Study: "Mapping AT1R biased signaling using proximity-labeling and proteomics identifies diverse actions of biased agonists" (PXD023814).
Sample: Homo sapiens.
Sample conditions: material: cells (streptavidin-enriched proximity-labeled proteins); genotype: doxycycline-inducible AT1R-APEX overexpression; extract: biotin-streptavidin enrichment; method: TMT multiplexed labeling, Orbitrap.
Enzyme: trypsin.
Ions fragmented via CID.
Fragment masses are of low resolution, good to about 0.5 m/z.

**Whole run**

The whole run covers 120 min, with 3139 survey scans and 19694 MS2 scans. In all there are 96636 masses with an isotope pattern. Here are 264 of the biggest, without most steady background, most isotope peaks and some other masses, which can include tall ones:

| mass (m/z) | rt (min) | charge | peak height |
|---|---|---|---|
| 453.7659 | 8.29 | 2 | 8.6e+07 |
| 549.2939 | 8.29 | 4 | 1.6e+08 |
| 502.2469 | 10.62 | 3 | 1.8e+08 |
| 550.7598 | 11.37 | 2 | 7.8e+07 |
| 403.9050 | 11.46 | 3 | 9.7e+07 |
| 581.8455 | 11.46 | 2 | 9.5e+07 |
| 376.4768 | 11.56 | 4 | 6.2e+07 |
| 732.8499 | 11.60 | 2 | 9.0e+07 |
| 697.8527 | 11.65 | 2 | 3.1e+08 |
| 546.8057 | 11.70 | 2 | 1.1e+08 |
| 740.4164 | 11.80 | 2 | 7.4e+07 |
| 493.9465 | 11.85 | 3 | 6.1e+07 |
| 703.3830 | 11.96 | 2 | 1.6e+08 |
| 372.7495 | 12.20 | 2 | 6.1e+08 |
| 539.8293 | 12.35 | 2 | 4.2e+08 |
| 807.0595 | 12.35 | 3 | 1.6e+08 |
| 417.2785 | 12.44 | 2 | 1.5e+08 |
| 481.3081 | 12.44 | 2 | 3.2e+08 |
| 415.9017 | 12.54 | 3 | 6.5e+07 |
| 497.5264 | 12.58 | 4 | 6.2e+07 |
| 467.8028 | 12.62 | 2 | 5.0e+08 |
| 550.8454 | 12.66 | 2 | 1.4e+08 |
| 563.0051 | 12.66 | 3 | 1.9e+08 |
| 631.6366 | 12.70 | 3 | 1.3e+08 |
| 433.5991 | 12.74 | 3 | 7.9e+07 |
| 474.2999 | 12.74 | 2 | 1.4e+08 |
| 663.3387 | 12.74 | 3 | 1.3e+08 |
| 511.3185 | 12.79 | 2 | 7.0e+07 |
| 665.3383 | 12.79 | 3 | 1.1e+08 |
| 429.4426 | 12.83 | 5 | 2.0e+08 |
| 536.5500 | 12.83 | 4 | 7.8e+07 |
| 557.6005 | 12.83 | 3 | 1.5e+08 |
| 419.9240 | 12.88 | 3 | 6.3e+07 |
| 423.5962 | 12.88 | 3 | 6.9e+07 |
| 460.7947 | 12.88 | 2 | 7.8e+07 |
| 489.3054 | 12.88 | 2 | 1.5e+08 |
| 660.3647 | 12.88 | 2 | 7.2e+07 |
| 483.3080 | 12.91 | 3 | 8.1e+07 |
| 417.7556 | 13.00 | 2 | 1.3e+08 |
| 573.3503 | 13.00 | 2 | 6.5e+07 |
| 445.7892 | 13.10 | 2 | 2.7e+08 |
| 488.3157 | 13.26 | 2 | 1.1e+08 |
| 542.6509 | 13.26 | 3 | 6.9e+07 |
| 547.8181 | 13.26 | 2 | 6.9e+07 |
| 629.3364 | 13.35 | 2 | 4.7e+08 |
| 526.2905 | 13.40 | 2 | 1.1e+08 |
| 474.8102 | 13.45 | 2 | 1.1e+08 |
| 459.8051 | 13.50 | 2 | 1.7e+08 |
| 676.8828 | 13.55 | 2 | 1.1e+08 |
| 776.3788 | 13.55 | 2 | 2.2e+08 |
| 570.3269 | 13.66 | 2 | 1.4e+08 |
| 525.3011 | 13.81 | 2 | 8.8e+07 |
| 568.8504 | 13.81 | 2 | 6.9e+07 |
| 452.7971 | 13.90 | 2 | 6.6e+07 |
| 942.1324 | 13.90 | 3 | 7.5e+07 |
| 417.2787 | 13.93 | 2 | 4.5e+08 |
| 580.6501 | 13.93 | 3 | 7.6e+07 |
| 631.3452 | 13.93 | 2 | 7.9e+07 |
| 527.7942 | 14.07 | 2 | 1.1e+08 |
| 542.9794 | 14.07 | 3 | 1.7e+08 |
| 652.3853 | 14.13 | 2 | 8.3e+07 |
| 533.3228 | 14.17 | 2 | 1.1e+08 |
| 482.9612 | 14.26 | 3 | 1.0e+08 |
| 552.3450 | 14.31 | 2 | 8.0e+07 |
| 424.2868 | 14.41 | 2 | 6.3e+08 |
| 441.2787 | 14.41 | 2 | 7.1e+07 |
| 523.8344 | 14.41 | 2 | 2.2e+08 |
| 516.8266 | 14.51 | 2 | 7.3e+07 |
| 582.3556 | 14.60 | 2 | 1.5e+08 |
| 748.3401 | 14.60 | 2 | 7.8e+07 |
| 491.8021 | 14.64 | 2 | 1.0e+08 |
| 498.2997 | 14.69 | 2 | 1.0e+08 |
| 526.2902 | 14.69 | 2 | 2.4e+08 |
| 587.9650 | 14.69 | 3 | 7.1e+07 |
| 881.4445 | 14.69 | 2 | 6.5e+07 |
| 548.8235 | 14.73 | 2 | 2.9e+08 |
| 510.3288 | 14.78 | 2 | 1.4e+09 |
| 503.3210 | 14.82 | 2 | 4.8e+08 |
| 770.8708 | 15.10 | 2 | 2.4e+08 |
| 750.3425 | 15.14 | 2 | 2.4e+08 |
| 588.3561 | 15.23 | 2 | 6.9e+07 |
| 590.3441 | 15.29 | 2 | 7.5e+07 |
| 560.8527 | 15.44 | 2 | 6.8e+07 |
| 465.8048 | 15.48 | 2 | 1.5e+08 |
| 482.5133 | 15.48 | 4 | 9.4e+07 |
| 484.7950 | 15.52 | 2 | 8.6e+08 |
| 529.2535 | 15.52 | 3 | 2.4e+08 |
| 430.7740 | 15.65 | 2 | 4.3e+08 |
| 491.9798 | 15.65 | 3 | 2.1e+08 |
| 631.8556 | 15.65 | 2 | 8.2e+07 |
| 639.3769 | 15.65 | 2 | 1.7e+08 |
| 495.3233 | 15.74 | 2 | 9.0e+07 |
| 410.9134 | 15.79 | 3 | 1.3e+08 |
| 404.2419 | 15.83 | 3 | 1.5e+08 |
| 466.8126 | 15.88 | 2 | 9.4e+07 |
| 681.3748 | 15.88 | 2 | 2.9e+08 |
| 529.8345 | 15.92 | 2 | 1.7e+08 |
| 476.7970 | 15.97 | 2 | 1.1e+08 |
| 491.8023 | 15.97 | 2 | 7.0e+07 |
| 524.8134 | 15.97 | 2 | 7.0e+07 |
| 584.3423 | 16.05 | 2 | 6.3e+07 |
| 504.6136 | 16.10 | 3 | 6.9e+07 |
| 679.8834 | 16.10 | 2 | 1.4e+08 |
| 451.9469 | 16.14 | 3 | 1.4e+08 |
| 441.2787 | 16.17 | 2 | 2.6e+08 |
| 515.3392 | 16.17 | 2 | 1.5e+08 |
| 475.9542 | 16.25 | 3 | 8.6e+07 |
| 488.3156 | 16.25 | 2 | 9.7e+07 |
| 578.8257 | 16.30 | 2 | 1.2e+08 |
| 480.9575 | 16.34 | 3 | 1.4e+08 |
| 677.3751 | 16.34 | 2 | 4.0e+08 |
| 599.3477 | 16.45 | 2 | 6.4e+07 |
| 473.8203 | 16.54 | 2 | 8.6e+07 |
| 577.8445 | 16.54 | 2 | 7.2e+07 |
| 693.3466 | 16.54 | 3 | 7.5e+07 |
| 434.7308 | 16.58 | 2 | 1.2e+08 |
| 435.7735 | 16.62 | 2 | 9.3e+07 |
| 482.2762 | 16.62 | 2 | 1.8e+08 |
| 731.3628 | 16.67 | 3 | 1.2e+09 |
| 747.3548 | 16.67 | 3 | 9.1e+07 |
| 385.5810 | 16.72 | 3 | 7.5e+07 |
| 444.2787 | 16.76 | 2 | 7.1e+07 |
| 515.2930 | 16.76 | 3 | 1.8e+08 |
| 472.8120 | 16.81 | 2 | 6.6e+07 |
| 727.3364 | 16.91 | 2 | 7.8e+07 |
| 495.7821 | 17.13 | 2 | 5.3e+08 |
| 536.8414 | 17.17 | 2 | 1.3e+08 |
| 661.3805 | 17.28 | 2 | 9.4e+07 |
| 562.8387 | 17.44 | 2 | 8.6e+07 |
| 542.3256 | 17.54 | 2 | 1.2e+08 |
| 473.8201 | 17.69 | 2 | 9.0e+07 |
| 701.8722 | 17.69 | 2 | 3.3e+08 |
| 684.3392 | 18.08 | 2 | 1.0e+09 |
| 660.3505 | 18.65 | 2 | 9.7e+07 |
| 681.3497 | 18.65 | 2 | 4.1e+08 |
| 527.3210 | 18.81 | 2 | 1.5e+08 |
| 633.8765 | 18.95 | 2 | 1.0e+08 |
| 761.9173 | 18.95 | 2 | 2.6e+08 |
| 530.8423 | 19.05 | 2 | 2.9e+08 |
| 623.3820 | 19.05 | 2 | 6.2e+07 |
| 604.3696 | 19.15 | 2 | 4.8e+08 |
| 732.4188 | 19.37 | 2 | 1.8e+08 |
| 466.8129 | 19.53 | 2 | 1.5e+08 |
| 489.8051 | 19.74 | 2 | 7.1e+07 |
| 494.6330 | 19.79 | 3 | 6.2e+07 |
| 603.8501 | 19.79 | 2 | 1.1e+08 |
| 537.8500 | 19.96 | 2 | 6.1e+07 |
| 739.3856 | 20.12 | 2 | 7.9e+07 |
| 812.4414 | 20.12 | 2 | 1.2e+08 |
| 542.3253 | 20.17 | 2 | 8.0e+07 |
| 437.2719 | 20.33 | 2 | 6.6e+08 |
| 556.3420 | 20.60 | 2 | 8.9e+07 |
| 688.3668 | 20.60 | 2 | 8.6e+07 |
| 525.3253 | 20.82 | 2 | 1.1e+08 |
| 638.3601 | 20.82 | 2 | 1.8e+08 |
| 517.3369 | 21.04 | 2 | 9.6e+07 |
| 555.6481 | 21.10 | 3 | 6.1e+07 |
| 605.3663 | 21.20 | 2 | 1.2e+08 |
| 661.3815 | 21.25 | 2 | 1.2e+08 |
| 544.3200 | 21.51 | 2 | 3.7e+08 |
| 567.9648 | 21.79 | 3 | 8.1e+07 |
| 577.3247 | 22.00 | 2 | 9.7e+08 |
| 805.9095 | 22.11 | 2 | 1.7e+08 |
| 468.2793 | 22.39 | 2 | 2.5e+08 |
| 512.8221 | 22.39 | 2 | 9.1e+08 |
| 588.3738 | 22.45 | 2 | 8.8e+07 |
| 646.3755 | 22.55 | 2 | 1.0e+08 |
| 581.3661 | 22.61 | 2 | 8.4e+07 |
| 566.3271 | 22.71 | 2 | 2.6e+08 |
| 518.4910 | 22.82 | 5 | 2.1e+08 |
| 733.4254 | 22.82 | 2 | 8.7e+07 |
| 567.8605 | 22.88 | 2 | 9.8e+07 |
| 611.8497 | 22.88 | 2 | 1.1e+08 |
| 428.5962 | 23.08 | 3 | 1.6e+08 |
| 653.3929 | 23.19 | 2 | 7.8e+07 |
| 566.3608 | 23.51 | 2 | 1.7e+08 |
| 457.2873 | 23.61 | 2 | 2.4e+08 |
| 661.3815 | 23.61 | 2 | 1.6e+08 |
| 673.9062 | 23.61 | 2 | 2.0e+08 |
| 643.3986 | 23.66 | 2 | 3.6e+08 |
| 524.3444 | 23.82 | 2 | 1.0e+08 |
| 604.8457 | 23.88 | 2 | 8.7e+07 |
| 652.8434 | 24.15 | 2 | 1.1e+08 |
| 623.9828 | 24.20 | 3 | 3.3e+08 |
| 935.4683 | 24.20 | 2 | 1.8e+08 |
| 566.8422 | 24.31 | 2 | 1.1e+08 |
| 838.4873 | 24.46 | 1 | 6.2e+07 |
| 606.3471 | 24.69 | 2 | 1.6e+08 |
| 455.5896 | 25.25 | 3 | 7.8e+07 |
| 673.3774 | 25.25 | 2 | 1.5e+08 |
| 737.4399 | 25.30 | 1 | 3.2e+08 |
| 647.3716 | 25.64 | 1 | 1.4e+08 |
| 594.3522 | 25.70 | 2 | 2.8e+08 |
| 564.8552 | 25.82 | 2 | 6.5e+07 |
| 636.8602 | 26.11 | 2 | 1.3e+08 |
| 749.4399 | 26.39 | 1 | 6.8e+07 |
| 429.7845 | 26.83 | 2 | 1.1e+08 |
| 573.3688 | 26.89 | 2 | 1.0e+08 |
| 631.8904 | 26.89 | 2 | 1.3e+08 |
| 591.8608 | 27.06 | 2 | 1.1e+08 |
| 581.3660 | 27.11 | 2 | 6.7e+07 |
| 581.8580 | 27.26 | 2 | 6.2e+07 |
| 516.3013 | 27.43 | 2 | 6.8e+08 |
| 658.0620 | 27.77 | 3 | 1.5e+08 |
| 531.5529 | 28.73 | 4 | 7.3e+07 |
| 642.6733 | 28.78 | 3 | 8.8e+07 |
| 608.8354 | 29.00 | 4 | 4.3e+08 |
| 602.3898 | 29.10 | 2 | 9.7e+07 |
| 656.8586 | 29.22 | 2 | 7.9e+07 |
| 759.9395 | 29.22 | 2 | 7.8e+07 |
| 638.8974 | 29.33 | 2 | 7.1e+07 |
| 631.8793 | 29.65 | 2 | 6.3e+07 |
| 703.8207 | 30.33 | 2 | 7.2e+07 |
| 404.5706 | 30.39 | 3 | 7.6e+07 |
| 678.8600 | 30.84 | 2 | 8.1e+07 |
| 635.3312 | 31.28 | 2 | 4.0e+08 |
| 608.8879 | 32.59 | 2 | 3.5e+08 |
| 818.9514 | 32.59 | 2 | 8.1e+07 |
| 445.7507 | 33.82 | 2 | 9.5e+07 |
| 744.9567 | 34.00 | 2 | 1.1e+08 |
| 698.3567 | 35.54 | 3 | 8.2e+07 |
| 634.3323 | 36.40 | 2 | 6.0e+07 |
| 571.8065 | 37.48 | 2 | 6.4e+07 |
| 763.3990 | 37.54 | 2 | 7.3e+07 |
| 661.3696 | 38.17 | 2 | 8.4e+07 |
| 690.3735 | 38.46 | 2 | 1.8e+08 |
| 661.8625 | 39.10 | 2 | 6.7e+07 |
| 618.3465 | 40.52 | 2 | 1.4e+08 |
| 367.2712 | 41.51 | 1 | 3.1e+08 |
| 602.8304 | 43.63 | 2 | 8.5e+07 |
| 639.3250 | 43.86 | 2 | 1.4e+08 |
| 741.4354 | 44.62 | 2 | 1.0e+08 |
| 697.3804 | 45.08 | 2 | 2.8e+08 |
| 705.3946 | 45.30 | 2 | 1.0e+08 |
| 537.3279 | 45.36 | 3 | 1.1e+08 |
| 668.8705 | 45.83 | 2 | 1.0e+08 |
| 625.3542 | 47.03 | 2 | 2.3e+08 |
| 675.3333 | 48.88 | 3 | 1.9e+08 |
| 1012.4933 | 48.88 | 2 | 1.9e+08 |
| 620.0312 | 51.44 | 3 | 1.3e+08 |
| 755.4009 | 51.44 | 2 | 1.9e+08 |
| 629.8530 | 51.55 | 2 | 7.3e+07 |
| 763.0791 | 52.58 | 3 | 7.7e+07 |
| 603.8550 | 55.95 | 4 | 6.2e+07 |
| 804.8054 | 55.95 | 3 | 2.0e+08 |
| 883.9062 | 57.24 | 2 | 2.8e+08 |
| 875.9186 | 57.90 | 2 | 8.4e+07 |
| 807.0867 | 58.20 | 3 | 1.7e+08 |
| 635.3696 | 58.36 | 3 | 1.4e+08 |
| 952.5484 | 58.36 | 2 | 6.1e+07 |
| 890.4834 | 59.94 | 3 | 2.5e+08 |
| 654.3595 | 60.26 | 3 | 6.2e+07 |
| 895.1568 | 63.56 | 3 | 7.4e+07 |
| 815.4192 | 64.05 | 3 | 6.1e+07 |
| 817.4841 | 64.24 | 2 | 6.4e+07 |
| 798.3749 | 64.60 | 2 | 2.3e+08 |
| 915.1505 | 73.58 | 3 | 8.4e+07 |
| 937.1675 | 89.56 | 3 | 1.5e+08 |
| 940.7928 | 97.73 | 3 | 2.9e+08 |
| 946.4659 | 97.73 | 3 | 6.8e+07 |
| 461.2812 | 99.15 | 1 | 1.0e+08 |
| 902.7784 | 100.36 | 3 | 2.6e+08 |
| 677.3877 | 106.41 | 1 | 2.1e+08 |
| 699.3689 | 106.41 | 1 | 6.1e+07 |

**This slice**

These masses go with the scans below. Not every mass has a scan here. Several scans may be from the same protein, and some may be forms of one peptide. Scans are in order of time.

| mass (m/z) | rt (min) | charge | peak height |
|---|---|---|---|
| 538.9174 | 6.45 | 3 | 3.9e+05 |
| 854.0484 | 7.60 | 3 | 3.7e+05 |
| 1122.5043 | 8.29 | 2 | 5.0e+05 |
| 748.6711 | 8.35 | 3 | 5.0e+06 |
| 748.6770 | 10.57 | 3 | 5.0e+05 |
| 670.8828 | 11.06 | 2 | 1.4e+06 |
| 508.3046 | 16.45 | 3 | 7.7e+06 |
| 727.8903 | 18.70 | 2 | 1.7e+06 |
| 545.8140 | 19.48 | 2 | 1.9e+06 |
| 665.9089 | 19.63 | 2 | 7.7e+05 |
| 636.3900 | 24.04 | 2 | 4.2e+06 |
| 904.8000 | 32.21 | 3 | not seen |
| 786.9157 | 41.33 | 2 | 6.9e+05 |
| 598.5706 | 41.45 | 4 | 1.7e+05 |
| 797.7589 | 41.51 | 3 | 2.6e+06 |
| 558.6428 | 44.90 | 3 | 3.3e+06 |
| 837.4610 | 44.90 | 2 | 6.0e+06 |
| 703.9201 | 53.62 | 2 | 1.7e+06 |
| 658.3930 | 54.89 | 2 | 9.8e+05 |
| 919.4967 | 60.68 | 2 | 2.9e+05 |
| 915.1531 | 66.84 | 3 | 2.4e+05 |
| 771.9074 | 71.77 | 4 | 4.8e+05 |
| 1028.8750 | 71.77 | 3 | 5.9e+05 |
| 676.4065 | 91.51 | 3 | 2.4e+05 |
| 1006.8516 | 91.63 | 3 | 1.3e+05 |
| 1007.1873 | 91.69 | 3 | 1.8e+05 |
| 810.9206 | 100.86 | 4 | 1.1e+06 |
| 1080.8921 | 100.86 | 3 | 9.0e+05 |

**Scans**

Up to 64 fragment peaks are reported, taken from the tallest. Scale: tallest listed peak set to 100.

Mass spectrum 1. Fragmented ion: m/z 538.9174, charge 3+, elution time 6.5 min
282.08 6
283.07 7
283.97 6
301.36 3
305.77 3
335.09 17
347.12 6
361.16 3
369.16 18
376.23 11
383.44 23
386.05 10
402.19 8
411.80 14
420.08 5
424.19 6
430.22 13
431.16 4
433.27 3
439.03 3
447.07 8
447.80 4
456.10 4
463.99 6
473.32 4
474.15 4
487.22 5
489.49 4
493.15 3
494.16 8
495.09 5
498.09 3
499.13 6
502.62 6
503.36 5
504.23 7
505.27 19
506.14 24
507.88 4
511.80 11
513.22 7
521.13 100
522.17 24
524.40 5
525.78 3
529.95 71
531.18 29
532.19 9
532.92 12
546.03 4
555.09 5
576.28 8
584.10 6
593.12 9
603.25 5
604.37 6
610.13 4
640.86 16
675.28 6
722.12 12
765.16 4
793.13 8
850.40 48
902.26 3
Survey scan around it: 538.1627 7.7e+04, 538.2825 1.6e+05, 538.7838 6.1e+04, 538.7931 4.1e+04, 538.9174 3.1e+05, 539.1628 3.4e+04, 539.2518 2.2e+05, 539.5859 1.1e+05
Putative peptide: [TMT6plex]-AETPHGAEEEC[Carbamidomethyl]R (near certain)
Source protein: Transforming acidic coiled-coil-containing protein 3 (TACC3, Q9Y6A5)
Peak assignments:
335.09: y2
383.44: b5++
402.19: a2
411.80: b6++
430.22: b2
431.16: b2 iso1
463.99: y3
494.16: y8++
511.80: b8++
513.22: b3-H2O
532.92: precursor-H2O+++
576.28: b9++
593.12: y4
640.86: b10++
722.12: y5
793.13: y6
850.40: y7

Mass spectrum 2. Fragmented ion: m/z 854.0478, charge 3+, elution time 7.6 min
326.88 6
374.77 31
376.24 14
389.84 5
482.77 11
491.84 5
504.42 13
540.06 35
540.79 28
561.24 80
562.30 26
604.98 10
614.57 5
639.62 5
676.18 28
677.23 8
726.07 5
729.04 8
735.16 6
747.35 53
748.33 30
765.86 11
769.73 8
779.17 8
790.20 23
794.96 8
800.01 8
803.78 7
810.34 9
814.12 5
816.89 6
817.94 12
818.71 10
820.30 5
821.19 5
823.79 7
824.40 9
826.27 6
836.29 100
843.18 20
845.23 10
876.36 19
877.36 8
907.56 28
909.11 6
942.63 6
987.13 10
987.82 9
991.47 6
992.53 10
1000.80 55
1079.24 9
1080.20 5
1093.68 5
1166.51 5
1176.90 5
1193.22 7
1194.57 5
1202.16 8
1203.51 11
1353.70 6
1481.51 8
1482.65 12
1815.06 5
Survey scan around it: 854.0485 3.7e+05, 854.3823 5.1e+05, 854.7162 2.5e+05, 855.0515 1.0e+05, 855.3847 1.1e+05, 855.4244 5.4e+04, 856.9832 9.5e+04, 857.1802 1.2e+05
Putative peptide: [TMT6plex]-C[Carbamidomethyl]RSDSEDEC[Carbamidomethyl]STQEADGQK[TMT6plex] (near certain)
Source protein: Phosphatidylinositol 4-kinase alpha (PI4KA, P42356) (or a close relative)
Peak assignments:
374.77: b4++
376.24: y1
482.77: b6++
504.42: y2
540.06: b7++
561.24: y3
562.30: y3 iso1
604.98: b8++
747.35: y5
769.73: b11-H2O++
843.18: b12++
876.36: y6
877.36: y6 iso1
907.56: b13++
991.47: b15-H2O++
1000.80: b15++
1481.51: y11

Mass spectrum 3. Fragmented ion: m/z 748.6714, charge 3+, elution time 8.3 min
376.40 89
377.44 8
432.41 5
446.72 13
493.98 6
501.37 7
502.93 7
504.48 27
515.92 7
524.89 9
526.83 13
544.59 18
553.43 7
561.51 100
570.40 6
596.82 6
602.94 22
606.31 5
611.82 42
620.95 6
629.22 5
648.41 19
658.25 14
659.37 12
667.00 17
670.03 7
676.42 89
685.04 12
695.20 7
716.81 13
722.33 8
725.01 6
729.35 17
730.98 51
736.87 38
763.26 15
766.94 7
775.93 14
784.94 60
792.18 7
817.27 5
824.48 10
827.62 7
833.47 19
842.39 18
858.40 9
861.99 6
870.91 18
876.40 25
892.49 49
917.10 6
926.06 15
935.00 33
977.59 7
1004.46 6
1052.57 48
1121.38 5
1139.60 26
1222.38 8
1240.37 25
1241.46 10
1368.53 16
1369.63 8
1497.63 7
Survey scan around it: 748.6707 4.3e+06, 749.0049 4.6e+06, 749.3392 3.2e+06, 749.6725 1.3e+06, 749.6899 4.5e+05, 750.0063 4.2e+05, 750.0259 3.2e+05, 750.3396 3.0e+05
Compared with scan 2, this peptide measures about 316.13 Da lighter. Recurring here: scan 2's y1, y2, y3 and y6. Shifted by that mass, divided by the ion's charge: that scan's b12++ to 685.04 (b10++ here), b15++ to 842.39 (b13++ here).
Putative peptide: [TMT6plex]-SDSEDEC[Carbamidomethyl]STQEADGQK[TMT6plex] (near certain)
Source protein: Phosphatidylinositol 4-kinase alpha (PI4KA, P42356) (or a close relative)
Peak assignments:
376.40: y1
377.44: y1 iso1
432.41: b2
501.37: b3-H2O
502.93: y7++
504.48: y2
526.83: b7++
544.59: y8-H2O++ or y3-NH3
553.43: y8++
561.51: y3
570.40: b8++
596.82: y9++
611.82: b9-H2O++
620.95: b9++
648.41: b4
676.42: y4
685.04: b10++
763.26: b5
775.93: b12-H2O++
784.94: b12++
833.47: b13-H2O++
842.39: b13++
861.99: b14-H2O++
870.91: b14++
876.40: y6
892.49: b6
926.06: b15-H2O++
935.00: b15++
1004.46: y7
1052.57: b7
1139.60: b8
1240.37: b9
1241.46: b9 iso1
1368.53: b10
1369.63: b10 iso1
1497.63: b11

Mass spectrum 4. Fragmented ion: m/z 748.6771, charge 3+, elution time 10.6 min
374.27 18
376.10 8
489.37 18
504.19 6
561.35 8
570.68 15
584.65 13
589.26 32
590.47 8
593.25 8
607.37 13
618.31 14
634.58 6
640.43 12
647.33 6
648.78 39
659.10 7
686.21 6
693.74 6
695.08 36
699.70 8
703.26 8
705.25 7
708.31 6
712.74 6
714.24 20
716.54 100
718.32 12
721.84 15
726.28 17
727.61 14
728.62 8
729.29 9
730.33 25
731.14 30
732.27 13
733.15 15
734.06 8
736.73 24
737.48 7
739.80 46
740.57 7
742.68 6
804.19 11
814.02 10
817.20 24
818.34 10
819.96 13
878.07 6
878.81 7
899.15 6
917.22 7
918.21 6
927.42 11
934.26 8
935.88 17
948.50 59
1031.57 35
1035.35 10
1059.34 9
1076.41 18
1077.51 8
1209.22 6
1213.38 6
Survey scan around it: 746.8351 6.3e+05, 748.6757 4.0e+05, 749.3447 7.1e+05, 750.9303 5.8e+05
Putative peptide: [TMT6plex]-DEN[Deamidated]QSINHQMAQEDAQR (very likely)
Source protein: Annexin A7 (ANXA7, P20073)
Peak assignments:
374.27: y3
489.37: y4
561.35: a3
589.26: b3
607.37: y10++
618.31: y5
648.78: b9++
714.24: b10++
729.29: y6-NH3
814.02: b12++
935.88: b14++
948.50: y8
1031.57: b7
1035.35: b16++
1076.41: y9
1077.51: y9 iso1

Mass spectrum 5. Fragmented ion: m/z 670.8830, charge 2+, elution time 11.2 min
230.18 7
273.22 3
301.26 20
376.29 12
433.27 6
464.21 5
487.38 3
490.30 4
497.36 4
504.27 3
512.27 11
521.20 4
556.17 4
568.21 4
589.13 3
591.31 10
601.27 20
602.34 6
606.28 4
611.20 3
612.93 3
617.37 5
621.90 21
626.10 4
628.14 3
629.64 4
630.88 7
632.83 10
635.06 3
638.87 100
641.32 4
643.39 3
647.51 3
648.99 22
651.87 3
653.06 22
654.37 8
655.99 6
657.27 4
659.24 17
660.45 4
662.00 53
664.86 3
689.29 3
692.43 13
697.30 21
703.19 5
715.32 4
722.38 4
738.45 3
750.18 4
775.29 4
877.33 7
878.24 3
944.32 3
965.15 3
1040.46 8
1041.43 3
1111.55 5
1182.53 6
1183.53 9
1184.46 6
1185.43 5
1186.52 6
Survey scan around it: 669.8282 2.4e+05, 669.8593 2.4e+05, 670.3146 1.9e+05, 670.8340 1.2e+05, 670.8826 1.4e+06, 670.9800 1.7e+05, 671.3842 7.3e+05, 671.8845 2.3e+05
Putative peptide: [TMT6plex]-AYGQTGTGK[TMT6plex] (near certain)
Source protein: Kinesin-like protein KIF11 (KIF11, P52732) (or a close relative)
Peak assignments:
273.22: a1
301.26: b1
376.29: y1
433.27: y2
464.21: b2
521.20: b3
591.31: y4
662.00: precursor-H2O++
692.43: y5
722.38: a5
877.33: y7
878.24: y7 iso1
1040.46: y8
1041.43: y8 iso1

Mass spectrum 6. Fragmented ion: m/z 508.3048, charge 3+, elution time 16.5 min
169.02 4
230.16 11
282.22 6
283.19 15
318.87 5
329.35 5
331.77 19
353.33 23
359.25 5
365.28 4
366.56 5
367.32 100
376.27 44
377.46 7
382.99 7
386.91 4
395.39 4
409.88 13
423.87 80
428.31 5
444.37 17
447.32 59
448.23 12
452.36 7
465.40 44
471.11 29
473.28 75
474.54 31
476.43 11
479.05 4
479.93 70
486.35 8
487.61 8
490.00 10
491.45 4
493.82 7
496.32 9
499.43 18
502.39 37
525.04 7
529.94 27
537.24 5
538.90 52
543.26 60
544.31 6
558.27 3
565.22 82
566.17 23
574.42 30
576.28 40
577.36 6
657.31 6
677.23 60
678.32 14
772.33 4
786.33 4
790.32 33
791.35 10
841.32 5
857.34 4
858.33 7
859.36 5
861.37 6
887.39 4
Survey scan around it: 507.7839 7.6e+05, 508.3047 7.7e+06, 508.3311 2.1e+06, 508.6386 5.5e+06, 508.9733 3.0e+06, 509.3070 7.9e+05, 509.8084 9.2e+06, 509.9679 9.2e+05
Putative peptide: [TMT6plex]-TPHPALTEAK[TMT6plex] (near certain)
Source protein: Beta-galactosidase (lacZ, P00722, Escherichia coli)
Peak assignments:
283.19: b3++
331.77: b4++
367.32: b5++
376.27: y1
377.46: y1 iso1
423.87: b6++
428.31: b2
447.32: y2
448.23: y2 iso1
465.40: b7-H2O++
474.54: b7++
479.93: y7++
502.39: precursor-H2O+++
529.94: b8-H2O++
537.24: a3
538.90: b8++
558.27: y3-H2O
565.22: b3
566.17: b3 iso1
574.42: b9++
576.28: y3
577.36: y3 iso1
677.23: y4
678.32: y4 iso1
790.32: y5
791.35: y5 iso1
861.37: y6

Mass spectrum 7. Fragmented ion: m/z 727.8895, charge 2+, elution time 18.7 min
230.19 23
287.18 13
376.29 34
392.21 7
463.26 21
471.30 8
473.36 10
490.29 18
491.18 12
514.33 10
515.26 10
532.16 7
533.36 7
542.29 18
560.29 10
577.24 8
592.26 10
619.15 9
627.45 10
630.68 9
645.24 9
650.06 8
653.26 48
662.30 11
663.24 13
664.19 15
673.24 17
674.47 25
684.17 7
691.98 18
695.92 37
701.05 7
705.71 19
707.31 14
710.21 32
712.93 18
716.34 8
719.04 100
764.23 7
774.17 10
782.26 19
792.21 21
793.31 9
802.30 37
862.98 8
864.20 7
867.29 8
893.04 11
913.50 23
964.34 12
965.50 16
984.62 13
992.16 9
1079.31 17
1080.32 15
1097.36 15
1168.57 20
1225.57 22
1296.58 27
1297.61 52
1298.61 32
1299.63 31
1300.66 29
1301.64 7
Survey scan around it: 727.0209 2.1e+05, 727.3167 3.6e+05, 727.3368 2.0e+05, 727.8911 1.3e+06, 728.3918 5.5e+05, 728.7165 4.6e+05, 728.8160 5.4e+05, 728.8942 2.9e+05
Putative peptide: [TMT6plex]-GPSAMEYNK[TMT6plex] (near certain)
Source protein: Immunoglobulin-like domain-containing receptor 2 (ILDR2, Q71H61)
Peak assignments:
287.18: b1
376.29: y1
392.21: y4++
471.30: b3
473.36: y2-NH3
490.29: y2
542.29: b4
653.26: y3
673.24: b5
719.04: precursor-H2O++
764.23: y4-H2O
782.26: y4
802.30: b6
913.50: y5
965.50: b7
984.62: y6
1079.31: b8
1168.57: y8

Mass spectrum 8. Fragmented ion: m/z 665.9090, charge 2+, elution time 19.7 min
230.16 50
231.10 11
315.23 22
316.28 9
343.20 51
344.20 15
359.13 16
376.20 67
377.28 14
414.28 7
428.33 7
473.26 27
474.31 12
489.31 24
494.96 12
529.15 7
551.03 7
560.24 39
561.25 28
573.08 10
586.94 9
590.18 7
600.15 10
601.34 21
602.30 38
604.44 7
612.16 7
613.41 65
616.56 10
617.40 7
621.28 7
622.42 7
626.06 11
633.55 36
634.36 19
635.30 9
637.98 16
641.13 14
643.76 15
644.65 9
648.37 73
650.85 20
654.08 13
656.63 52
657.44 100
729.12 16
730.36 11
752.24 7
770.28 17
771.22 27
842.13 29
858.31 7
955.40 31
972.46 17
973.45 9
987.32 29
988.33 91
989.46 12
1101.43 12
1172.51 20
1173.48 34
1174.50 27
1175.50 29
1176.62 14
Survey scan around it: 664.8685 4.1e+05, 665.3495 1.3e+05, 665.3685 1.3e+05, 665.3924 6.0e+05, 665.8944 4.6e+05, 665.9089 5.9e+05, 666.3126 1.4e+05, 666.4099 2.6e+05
Putative peptide: [TMT6plex]-ENQQLIK[TMT6plex] (near certain)
Source protein: Transforming acidic coiled-coil-containing protein 3 (TACC3, Q9Y6A5)
Peak assignments:
359.13: b1
376.20: y1
377.28: y1 iso1
473.26: b2
474.31: b2 iso1
489.31: y2
573.08: a3
601.34: b3
602.30: y3
656.63: precursor-H2O++
729.12: b4
858.31: y5
955.40: b6
972.46: y6
973.45: y6 iso1

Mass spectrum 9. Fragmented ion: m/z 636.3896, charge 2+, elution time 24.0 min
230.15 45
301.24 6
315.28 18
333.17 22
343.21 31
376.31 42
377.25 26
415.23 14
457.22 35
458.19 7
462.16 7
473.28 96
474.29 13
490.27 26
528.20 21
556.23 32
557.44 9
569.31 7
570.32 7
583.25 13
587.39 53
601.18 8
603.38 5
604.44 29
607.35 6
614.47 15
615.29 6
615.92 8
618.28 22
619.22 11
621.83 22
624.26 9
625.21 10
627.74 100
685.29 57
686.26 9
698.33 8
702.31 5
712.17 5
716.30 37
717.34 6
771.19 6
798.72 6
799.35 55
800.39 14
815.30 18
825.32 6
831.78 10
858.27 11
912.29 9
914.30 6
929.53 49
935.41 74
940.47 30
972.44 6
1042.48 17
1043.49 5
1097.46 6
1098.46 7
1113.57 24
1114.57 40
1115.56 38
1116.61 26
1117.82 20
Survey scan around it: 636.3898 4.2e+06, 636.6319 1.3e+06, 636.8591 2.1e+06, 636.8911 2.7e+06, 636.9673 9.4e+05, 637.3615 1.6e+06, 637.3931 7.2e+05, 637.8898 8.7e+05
Putative peptide: [TMT6plex]-LNVENPK[TMT6plex] (near certain)
Source protein: Beta-galactosidase (lacZ, P00722, Escherichia coli)
Peak assignments:
315.28: a1
343.21: b1
376.31: y1
457.22: b2
458.19: b2 iso1
473.28: y2
474.29: y2 iso1
528.20: a3
556.23: b3
569.31: y3-H2O
570.32: y3-NH3
587.39: y3
627.74: precursor-H2O++
685.29: b4
686.26: b4 iso1
698.33: y4-H2O
716.30: y4
717.34: y4 iso1
799.35: b5
800.39: b5 iso1
815.30: y5
929.53: y6

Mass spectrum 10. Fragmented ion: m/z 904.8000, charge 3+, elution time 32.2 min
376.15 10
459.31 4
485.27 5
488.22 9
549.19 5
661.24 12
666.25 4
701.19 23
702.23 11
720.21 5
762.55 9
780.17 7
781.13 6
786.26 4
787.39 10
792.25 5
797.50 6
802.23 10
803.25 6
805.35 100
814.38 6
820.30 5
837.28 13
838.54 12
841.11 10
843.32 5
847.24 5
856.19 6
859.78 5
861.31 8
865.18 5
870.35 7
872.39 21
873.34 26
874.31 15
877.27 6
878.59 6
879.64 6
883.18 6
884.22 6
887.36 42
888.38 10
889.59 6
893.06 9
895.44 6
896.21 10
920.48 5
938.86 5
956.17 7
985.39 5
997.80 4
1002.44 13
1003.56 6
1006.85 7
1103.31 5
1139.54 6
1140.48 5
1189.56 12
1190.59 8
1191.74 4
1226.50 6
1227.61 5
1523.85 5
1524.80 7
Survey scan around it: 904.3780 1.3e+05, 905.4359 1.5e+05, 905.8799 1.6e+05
Putative peptide: [TMT6plex]-TATYNGPPASPSLSHEATPLSQTR (near certain)
Source protein: MAP/microtubule affinity-regulating kinase 3 (MARK3, P27448)
Peak assignments:
661.24: y12-H2O++
666.25: b4
701.19: y6
702.23: y6 iso1
762.55: y14++
780.17: b5
787.39: b14++
802.23: y7
803.25: y7 iso1
820.30: b6-NH3
837.28: b6
841.11: y16++
873.34: y8
874.31: y8 iso1
920.48: b16++
985.39: y9-NH3
1002.44: y9
1003.56: y9 iso1
1139.54: y10
1140.48: y10 iso1
1189.56: b10
1190.59: b10 iso1
1226.50: y11
1227.61: y11 iso1
1523.85: y14

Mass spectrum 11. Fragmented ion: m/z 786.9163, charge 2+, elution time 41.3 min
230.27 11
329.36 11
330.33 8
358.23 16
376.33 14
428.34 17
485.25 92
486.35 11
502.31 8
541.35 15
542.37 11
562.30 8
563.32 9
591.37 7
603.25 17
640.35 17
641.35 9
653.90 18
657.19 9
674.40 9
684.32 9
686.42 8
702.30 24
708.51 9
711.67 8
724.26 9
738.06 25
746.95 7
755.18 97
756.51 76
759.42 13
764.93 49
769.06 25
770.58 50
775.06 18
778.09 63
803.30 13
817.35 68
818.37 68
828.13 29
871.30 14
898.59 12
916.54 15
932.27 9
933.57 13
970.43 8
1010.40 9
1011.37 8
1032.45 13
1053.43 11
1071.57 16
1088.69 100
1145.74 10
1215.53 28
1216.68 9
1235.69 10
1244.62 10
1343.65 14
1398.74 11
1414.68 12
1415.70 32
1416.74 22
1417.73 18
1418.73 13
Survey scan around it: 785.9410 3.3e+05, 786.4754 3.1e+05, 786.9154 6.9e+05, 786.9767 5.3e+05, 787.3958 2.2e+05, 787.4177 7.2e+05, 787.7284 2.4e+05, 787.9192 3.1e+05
Putative peptide: [TMT6plex]-QGSTVTLGDFYR (near certain)
Source protein: Immunoglobulin-like domain-containing receptor 2 (ILDR2, Q71H61)
Peak assignments:
358.23: b1
485.25: y3
486.35: y3 iso1
502.31: b3
603.25: b4
640.35: y5-NH3
657.19: y5
674.40: a5
684.32: b5-H2O
702.30: b5
770.58: y6
778.09: precursor-H2O++
803.30: b6
871.30: y7
898.59: b7-H2O
916.54: b7
970.43: y8
1071.57: y9
1088.69: b9
1215.53: y11
1216.68: y11 iso1
1235.69: b10
1398.74: b11

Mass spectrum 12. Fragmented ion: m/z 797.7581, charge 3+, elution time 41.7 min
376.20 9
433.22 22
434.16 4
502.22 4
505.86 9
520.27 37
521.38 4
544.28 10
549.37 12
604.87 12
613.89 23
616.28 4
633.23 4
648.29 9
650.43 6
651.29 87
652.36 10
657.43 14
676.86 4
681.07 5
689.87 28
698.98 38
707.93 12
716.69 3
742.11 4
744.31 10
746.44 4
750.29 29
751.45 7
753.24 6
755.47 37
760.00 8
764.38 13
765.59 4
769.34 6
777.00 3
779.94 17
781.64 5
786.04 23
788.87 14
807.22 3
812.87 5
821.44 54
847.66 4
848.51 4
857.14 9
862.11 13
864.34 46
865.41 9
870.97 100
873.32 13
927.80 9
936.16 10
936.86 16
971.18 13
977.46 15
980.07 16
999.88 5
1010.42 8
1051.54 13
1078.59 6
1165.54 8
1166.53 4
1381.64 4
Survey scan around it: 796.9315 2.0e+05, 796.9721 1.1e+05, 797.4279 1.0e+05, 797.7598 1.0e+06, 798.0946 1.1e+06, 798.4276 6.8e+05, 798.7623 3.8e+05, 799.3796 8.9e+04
Putative peptide: [TMT6plex]-ISVTNEHSESTLNVMSGK[TMT6plex] (near certain)
Source protein: Phosphatidylinositol 4-kinase alpha (PI4KA, P42356)
Peak assignments:
376.20: y1
433.22: y2
434.16: y2 iso1
502.22: y3-H2O
505.86: b7++
520.27: y3
521.38: y3 iso1
549.37: b8++
604.87: b9-H2O++
613.89: b9++
633.23: y4-H2O
648.29: y10++ or b10-H2O++
651.29: y4
652.36: y4 iso1
657.43: b10++
698.98: b11-H2O++
707.93: b11++
744.31: b5
750.29: y5
751.45: y5 iso1
755.47: b12-H2O++
760.00: y12++
764.38: b12++
821.44: b13++
864.34: y6
865.41: y6 iso1
870.97: b14++
873.32: b6
936.86: b15++
977.46: y7
980.07: b16++
1010.42: b7
1078.59: y8
1165.54: y9
1166.53: y9 iso1
1381.64: y11

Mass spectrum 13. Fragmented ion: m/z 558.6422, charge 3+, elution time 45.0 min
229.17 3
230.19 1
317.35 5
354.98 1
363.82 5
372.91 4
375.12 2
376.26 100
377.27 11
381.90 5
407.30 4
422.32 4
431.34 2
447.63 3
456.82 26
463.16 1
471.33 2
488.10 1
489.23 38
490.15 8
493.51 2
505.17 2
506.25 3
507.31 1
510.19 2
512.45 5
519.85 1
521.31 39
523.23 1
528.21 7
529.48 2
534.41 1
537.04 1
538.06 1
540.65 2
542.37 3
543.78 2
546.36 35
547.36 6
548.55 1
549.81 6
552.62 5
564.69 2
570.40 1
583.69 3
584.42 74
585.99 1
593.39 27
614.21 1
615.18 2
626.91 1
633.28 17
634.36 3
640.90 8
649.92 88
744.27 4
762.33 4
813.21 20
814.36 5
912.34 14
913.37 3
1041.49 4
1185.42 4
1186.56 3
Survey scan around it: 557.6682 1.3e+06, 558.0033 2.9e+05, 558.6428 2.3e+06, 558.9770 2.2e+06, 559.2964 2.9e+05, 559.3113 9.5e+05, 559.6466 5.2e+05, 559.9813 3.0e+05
Putative peptide: [TMT6plex]-EFSGYVESGLK[TMT6plex] (near certain)
Source protein: Annexin A7 (ANXA7, P20073)
Peak assignments:
317.35: y4++
376.26: y1
377.27: y1 iso1
381.90: y5++
407.30: b5++
422.32: y6-H2O++
447.63: b6-H2O++
456.82: b6++
489.23: y2
490.15: y2 iso1
506.25: b2
507.31: b2 iso1
521.31: b7++
528.21: y3-H2O
546.36: y3
547.36: y3 iso1
552.62: precursor-H2O+++
584.42: b9-H2O++ or y9++
593.39: b9++ or b3
633.28: y4
634.36: y4 iso1
640.90: b10-H2O++
649.92: b10++
762.33: y5
813.21: b5
814.36: b5 iso1
912.34: b6
913.37: b6 iso1
1041.49: b7
1185.42: b9
1186.56: b9 iso1

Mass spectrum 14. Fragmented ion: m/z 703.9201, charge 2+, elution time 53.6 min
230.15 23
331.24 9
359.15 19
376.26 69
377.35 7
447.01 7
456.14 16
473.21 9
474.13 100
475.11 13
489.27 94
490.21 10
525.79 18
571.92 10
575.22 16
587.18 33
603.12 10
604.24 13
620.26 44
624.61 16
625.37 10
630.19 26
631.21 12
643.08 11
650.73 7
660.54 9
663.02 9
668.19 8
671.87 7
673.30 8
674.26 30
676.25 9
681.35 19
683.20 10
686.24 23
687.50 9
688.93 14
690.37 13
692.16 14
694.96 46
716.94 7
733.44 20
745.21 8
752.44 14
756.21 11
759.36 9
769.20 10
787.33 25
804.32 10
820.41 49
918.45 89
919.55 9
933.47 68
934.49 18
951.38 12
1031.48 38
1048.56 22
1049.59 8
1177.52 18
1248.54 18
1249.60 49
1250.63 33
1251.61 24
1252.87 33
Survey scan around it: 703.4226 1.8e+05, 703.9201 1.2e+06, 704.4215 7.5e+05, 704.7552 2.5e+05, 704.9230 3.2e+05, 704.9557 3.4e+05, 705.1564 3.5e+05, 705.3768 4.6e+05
Putative peptide: [TMT6plex]-EDISIMIK[TMT6plex] (near certain)
Source protein: Phosphatidylinositol 4-kinase alpha (PI4KA, P42356) (or a close relative)
Peak assignments:
331.24: a1
359.15: b1
376.26: y1
377.35: y1 iso1
456.14: b2-H2O
474.13: b2
475.11: b2 iso1
489.27: y2
490.21: y2 iso1
587.18: b3
620.26: y3
674.26: b4
694.96: precursor-H2O++
733.44: y4
759.36: a5
787.33: b5
820.41: y5
918.45: b6
919.55: b6 iso1
933.47: y6
934.49: y6 iso1
1031.48: b7
1048.56: y7
1049.59: y7 iso1

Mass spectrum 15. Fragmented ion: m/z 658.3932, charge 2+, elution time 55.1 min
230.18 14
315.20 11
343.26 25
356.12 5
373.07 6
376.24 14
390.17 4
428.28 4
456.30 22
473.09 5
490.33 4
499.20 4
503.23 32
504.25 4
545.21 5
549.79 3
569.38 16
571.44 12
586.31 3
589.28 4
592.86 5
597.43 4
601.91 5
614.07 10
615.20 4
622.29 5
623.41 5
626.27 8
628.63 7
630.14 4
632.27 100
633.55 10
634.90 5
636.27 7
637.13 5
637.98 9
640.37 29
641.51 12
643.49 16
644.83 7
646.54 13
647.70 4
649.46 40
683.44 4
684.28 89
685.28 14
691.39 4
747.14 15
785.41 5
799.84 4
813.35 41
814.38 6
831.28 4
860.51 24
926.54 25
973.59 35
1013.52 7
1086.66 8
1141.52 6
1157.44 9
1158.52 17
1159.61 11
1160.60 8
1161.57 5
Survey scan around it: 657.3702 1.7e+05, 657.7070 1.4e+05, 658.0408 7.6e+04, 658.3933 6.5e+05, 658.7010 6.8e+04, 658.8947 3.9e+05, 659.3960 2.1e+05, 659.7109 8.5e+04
Putative peptide: [TMT6plex]-LLLDEISQR (near certain)
Source protein: ATP-binding cassette sub-family C member 4 (ABCC4, O15439)
Peak assignments:
315.20: a1
343.26: b1
373.07: y3-NH3
390.17: y3
428.28: a2
456.30: b2
503.23: y4
504.25: y4 iso1
569.38: b3
632.27: y5
649.46: precursor-H2O++
684.28: b4
685.28: b4 iso1
747.14: y6
785.41: a5
813.35: b5
814.38: b5 iso1
860.51: y7
926.54: b6
973.59: y8
1013.52: b7
1141.52: b8

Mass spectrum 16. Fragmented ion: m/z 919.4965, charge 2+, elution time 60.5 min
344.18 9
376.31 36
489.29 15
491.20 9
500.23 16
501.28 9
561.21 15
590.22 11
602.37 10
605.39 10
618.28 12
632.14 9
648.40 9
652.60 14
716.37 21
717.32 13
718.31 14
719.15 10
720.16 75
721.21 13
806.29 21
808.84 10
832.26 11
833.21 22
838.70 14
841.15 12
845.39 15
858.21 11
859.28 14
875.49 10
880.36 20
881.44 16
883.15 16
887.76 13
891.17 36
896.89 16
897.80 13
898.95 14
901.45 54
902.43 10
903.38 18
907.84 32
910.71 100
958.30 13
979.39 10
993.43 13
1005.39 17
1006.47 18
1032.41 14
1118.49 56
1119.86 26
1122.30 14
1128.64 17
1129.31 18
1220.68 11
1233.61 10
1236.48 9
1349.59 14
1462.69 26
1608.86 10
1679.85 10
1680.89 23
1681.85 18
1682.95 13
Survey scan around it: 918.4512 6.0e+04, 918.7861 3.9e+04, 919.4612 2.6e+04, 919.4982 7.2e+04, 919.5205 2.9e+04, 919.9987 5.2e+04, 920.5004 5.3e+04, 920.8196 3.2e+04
Putative peptide: [TMT6plex]-NFNDLC[Carbamidomethyl]ENLLK[TMT6plex] (near certain)
Source protein: C2 domain-containing protein 5 (C2CD5, Q86YS7)
Peak assignments:
344.18: b1
376.31: y1
489.29: y2
491.20: b2
602.37: y3
605.39: b3
716.37: y4
720.16: b4
721.21: b4 iso1
833.21: b5
845.39: y5
910.71: precursor-H2O++
993.43: b6
1005.39: y6
1118.49: y7
1122.30: b7
1233.61: y8
1236.48: b8
1349.59: b9
1462.69: b10

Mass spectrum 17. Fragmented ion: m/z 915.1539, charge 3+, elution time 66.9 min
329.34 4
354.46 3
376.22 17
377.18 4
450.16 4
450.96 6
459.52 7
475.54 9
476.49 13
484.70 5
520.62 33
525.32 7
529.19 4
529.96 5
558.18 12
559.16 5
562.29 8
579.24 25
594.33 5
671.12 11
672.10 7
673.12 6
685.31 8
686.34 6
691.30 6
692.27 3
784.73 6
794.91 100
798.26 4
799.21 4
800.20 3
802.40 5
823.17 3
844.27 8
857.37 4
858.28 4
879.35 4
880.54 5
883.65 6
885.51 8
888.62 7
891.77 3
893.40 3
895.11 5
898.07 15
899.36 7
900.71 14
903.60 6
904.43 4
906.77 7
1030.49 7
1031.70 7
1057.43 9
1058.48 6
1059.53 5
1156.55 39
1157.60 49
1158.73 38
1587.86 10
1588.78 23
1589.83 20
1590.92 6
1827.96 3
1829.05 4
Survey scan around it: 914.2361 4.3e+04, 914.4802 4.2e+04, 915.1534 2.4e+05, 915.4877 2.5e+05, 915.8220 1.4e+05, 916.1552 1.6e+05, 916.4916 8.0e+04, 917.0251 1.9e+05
Putative peptide: [TMT6plex]-VPVC[Carbamidomethyl]LTSAVPDC[Carbamidomethyl]GQLPEESVK[TMT6plex] (near certain)
Source protein: Cell adhesion molecule-related/down-regulated by oncogenes (CDON, Q4KMG0)
Peak assignments:
329.34: b1
376.22: y1
377.18: y1 iso1
475.54: y2
525.32: b3
562.29: y3
685.31: b4
691.30: y4
692.27: y4 iso1
798.26: b5
802.40: y5-H2O
857.37: b14++
879.35: y14++
1030.49: y7
1057.43: b8
1058.48: b8 iso1
1156.55: b9
1587.86: y12

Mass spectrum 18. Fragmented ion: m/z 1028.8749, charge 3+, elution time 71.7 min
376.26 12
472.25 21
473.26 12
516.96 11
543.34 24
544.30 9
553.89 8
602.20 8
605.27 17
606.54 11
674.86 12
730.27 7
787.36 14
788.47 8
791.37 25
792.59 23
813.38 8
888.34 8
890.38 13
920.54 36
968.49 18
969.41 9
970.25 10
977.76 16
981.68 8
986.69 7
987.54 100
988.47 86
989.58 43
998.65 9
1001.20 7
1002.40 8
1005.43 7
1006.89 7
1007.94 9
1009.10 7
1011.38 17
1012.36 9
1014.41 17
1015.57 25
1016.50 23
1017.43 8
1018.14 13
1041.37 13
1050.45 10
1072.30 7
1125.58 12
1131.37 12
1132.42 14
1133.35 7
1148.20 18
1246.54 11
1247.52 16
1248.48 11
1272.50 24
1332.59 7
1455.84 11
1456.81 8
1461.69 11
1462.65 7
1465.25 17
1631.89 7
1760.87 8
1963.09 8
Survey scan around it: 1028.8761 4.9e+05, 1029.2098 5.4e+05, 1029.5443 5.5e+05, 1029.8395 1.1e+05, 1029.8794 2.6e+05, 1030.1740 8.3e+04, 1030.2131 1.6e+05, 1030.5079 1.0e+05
Putative peptide: [TMT6plex]-LEAPFTQDDTLGLENSHPVWTQK[TMT6plex] (near certain)
Source protein: Transforming acidic coiled-coil-containing protein 3 (TACC3, Q9Y6A5)
Peak assignments:
376.26: y1
472.25: b2
543.34: b3
544.30: b3 iso1
605.27: y3
606.54: y8++
787.36: b5
788.47: b5 iso1
791.37: y4
813.38: y12++
888.34: b6
890.38: y5
968.49: y15-H2O++
977.76: y15++
987.54: y6
1246.54: b9

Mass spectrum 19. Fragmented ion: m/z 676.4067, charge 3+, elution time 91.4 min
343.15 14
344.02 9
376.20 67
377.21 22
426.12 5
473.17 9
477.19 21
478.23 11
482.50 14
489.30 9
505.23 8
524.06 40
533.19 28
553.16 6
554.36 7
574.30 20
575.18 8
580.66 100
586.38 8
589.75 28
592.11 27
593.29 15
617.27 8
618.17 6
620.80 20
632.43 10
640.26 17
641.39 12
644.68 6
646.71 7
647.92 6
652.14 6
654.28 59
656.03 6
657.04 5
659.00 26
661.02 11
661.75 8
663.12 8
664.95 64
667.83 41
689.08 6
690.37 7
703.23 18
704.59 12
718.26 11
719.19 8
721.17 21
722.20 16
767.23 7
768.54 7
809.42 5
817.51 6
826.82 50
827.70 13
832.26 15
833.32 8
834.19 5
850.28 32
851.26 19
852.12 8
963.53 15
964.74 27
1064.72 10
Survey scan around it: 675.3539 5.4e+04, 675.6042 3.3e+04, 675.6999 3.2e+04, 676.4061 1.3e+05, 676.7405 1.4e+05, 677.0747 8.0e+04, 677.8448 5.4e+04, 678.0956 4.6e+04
Putative peptide: [TMT6plex]-LPLSPIITLEEDTK[TMT6plex] (near certain)
Source protein: NHS-like protein 2 (NHSL2, Q5HYW2)
Peak assignments:
343.15: b1
376.20: y1
377.21: y1 iso1
477.19: y2
482.50: b7++ or y6++
533.19: y7++ or b8++
553.16: b3
574.30: y3-H2O
575.18: y3-H2O iso1
589.75: b9++ or y8++
592.11: y3
640.26: b4
654.28: b10++
703.23: y4-H2O
718.26: b11++
721.17: y4
817.51: b13-H2O++
826.82: b13++
850.28: y5
851.26: y5 iso1
963.53: b7 or y6
1064.72: b8 or y7

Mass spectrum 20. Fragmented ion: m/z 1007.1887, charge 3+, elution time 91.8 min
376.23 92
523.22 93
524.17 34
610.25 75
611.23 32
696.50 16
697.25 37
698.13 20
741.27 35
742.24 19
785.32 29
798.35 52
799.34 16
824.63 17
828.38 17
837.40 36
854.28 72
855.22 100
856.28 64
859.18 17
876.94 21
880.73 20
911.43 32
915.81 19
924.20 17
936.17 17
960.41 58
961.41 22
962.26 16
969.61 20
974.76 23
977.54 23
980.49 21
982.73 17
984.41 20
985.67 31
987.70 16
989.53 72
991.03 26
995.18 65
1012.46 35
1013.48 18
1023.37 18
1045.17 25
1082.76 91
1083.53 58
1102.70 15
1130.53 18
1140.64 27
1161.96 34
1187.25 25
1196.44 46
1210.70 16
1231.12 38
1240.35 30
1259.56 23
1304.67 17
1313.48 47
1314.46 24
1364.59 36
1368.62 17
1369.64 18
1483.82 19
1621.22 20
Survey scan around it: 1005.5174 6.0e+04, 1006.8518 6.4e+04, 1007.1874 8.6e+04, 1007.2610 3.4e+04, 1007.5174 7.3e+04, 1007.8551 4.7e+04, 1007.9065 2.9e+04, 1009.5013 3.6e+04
Putative peptide: [TMT6plex]-DPAEVLGTGAEVDYLEQFGTSSFK[TMT6plex] selected as M+1 (near certain)
Source protein: Transforming acidic coiled-coil-containing protein 3 (TACC3, Q9Y6A5)
Peak assignments:
376.23: y1
523.22: y2
524.17: y2 iso1
610.25: y3
611.23: y3 iso1
697.25: y4
698.13: y4 iso1
741.27: b5
798.35: y5
799.34: y5 iso1
854.28: b6
855.22: y6
856.28: y6 iso1
880.73: b15++
911.43: b7
984.41: y7-H2O or a8
1012.46: b8
1013.48: b8 iso1
1082.76: b18++ or y18++
1130.53: y8
1140.64: b10
1161.96: b20++
1259.56: y9
1368.62: b12

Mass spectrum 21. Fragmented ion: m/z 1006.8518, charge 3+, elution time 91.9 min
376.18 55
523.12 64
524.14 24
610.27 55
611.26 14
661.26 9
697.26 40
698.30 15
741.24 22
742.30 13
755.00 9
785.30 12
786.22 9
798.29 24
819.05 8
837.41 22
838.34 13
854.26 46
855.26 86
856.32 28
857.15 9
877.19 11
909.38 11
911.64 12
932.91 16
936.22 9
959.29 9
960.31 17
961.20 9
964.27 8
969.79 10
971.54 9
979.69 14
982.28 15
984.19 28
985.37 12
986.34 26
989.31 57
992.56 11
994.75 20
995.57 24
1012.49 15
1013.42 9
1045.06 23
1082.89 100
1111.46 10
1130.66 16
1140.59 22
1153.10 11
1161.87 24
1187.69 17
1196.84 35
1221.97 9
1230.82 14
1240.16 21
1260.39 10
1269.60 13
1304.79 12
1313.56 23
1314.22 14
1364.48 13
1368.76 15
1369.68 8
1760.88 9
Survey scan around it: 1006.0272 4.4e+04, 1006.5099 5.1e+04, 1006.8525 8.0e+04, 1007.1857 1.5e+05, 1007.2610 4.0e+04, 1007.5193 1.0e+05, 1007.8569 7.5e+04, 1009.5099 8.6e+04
Putative peptide: [TMT6plex]-DPAEVLGTGAEVDYLEQFGTSSFK[TMT6plex] (near certain)
Source protein: Transforming acidic coiled-coil-containing protein 3 (TACC3, Q9Y6A5)
Peak assignments:
376.18: y1
523.12: y2
524.14: y2 iso1
610.27: y3
611.26: y3 iso1
697.26: y4
698.30: y4 iso1
741.24: b5
798.29: y5
854.26: b6
855.26: y6
856.32: y6 iso1
1012.49: b8
1013.42: b8 iso1
1082.89: y18++ or b18++
1111.46: b19++
1130.66: y19-H2O++ or y8
1140.59: b10
1269.60: b11

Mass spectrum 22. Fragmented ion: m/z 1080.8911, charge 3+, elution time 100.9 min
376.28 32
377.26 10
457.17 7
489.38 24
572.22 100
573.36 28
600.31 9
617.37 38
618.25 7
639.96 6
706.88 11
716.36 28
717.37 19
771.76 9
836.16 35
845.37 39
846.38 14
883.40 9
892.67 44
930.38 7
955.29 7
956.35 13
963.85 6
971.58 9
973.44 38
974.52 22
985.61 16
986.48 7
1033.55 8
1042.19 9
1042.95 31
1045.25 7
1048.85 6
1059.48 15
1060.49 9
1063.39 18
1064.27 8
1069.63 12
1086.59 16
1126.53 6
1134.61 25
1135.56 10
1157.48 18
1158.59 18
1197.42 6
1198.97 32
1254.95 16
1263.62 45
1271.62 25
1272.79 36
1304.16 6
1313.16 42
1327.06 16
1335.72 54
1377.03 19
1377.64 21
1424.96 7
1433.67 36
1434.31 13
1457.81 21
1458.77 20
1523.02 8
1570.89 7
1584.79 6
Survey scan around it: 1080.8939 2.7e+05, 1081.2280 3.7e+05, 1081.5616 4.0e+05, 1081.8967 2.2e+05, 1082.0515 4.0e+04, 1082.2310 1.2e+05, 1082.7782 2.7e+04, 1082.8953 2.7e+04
Putative peptide: [TMT6plex]-NLDPFNEHTDEELWNALQEVQLK[TMT6plex] (near certain)
Source protein: ATP-binding cassette sub-family C member 4 (ABCC4, O15439)
Peak assignments:
376.28: y1
377.26: y1 iso1
457.17: b2
489.38: y2
572.22: b3
573.36: b3 iso1
600.31: y3-NH3
617.37: y3
618.25: y3 iso1
706.88: b10++
716.36: y4
771.76: b11++
836.16: b12++
845.37: y5
846.38: y5 iso1
883.40: b13-H2O++
892.67: b13++
930.38: b6
973.44: y6
974.52: y6 iso1
985.61: b14++
1033.55: b15-H2O++
1042.95: b15++
1059.48: b7
1060.49: b7 iso1
1069.63: y7-NH3 or b16-NH3++
1086.59: y7
1134.61: b17++
1157.48: y8
1198.97: b18++
1271.62: y9
1377.03: b21++
1433.67: b22++
1457.81: y10
1458.77: y10 iso1
1570.89: y11

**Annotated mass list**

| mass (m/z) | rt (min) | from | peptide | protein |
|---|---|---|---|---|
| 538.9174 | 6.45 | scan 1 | [TMT6plex]-AETPHGAEEEC[Carbamidomethyl]R | TACC3 |
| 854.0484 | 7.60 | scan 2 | [TMT6plex]-C[Carbamidomethyl]RSDSEDEC[Carbamidomethyl]STQEADGQK[TMT6plex] | PI4KA (or a close relative) |
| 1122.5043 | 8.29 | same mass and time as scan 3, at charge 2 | [TMT6plex]-SDSEDEC[Carbamidomethyl]STQEADGQK[TMT6plex] | PI4KA (or a close relative) |
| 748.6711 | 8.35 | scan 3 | [TMT6plex]-SDSEDEC[Carbamidomethyl]STQEADGQK[TMT6plex] | PI4KA (or a close relative) |
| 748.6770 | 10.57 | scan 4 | [TMT6plex]-DEN[Deamidated]QSINHQMAQEDAQR | ANXA7 |
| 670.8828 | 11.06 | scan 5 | [TMT6plex]-AYGQTGTGK[TMT6plex] | KIF11 (or a close relative) |
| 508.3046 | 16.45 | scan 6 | [TMT6plex]-TPHPALTEAK[TMT6plex] | lacZ |
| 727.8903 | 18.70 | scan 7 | [TMT6plex]-GPSAMEYNK[TMT6plex] | ILDR2 |
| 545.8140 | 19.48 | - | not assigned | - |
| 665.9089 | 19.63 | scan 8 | [TMT6plex]-ENQQLIK[TMT6plex] | TACC3 |
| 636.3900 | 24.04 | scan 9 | [TMT6plex]-LNVENPK[TMT6plex] | lacZ |
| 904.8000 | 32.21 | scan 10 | [TMT6plex]-TATYNGPPASPSLSHEATPLSQTR | MARK3 |
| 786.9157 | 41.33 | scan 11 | [TMT6plex]-QGSTVTLGDFYR | ILDR2 |
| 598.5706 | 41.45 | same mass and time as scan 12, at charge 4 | [TMT6plex]-ISVTNEHSESTLNVMSGK[TMT6plex] | PI4KA |
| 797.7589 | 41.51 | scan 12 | [TMT6plex]-ISVTNEHSESTLNVMSGK[TMT6plex] | PI4KA |
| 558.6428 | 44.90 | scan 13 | [TMT6plex]-EFSGYVESGLK[TMT6plex] | ANXA7 |
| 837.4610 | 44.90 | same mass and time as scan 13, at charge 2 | [TMT6plex]-EFSGYVESGLK[TMT6plex] | ANXA7 |
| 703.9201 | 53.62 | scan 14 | [TMT6plex]-EDISIMIK[TMT6plex] | PI4KA (or a close relative) |
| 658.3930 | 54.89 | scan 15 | [TMT6plex]-LLLDEISQR | ABCC4 |
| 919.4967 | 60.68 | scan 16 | [TMT6plex]-NFNDLC[Carbamidomethyl]ENLLK[TMT6plex] | C2CD5 |
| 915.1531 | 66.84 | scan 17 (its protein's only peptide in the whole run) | [TMT6plex]-VPVC[Carbamidomethyl]LTSAVPDC[Carbamidomethyl]GQLPEESVK[TMT6plex] | CDON (rests on one peptide) |
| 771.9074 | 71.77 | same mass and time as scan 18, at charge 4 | [TMT6plex]-LEAPFTQDDTLGLENSHPVWTQK[TMT6plex] | TACC3 |
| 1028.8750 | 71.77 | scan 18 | [TMT6plex]-LEAPFTQDDTLGLENSHPVWTQK[TMT6plex] | TACC3 |
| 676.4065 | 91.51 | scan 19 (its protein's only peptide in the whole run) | [TMT6plex]-LPLSPIITLEEDTK[TMT6plex] | NHSL2 (rests on one peptide) |
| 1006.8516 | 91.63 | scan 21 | [TMT6plex]-DPAEVLGTGAEVDYLEQFGTSSFK[TMT6plex] | TACC3 |
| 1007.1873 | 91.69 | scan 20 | [TMT6plex]-DPAEVLGTGAEVDYLEQFGTSSFK[TMT6plex] selected as M+1 | TACC3 |
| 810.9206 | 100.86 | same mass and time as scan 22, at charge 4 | [TMT6plex]-NLDPFNEHTDEELWNALQEVQLK[TMT6plex] | ABCC4 |
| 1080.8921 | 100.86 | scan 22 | [TMT6plex]-NLDPFNEHTDEELWNALQEVQLK[TMT6plex] | ABCC4 |

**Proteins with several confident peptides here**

- Scans 1, 8, 18, 20 and 21: 4 peptides of Transforming acidic coiled-coil-containing protein 3 (TACC3, Q9Y6A5). These scans cover residues 78-107, 226-237 and 527-550 of its 838 residues.
- Scans 2, 3, 12 and 14: 4 peptides of Phosphatidylinositol 4-kinase alpha (PI4KA, P42356). These scans cover residues 538-555, 1402-1409 and 1824-1841 of its 2102 residues. 3 of the peptides could also come from a close relative.
- Scans 4 and 13: 2 peptides of Annexin A7 (ANXA7, P20073). These scans cover residues 332-348 and 398-408 of its 488 residues.
- Scans 6 and 9: 2 peptides of Beta-galactosidase (lacZ, P00722, Escherichia coli). These scans cover residues 294-300 and 613-622 of its 1024 residues.
- Scans 7 and 11: 2 peptides of Immunoglobulin-like domain-containing receptor 2 (ILDR2, Q71H61). These scans cover residues 107-118 and 387-395 of its 639 residues.
- Scans 15 and 22: 2 peptides of ATP-binding cassette sub-family C member 4 (ABCC4, O15439). These scans cover residues 390-398 and 1134-1156 of its 1325 residues.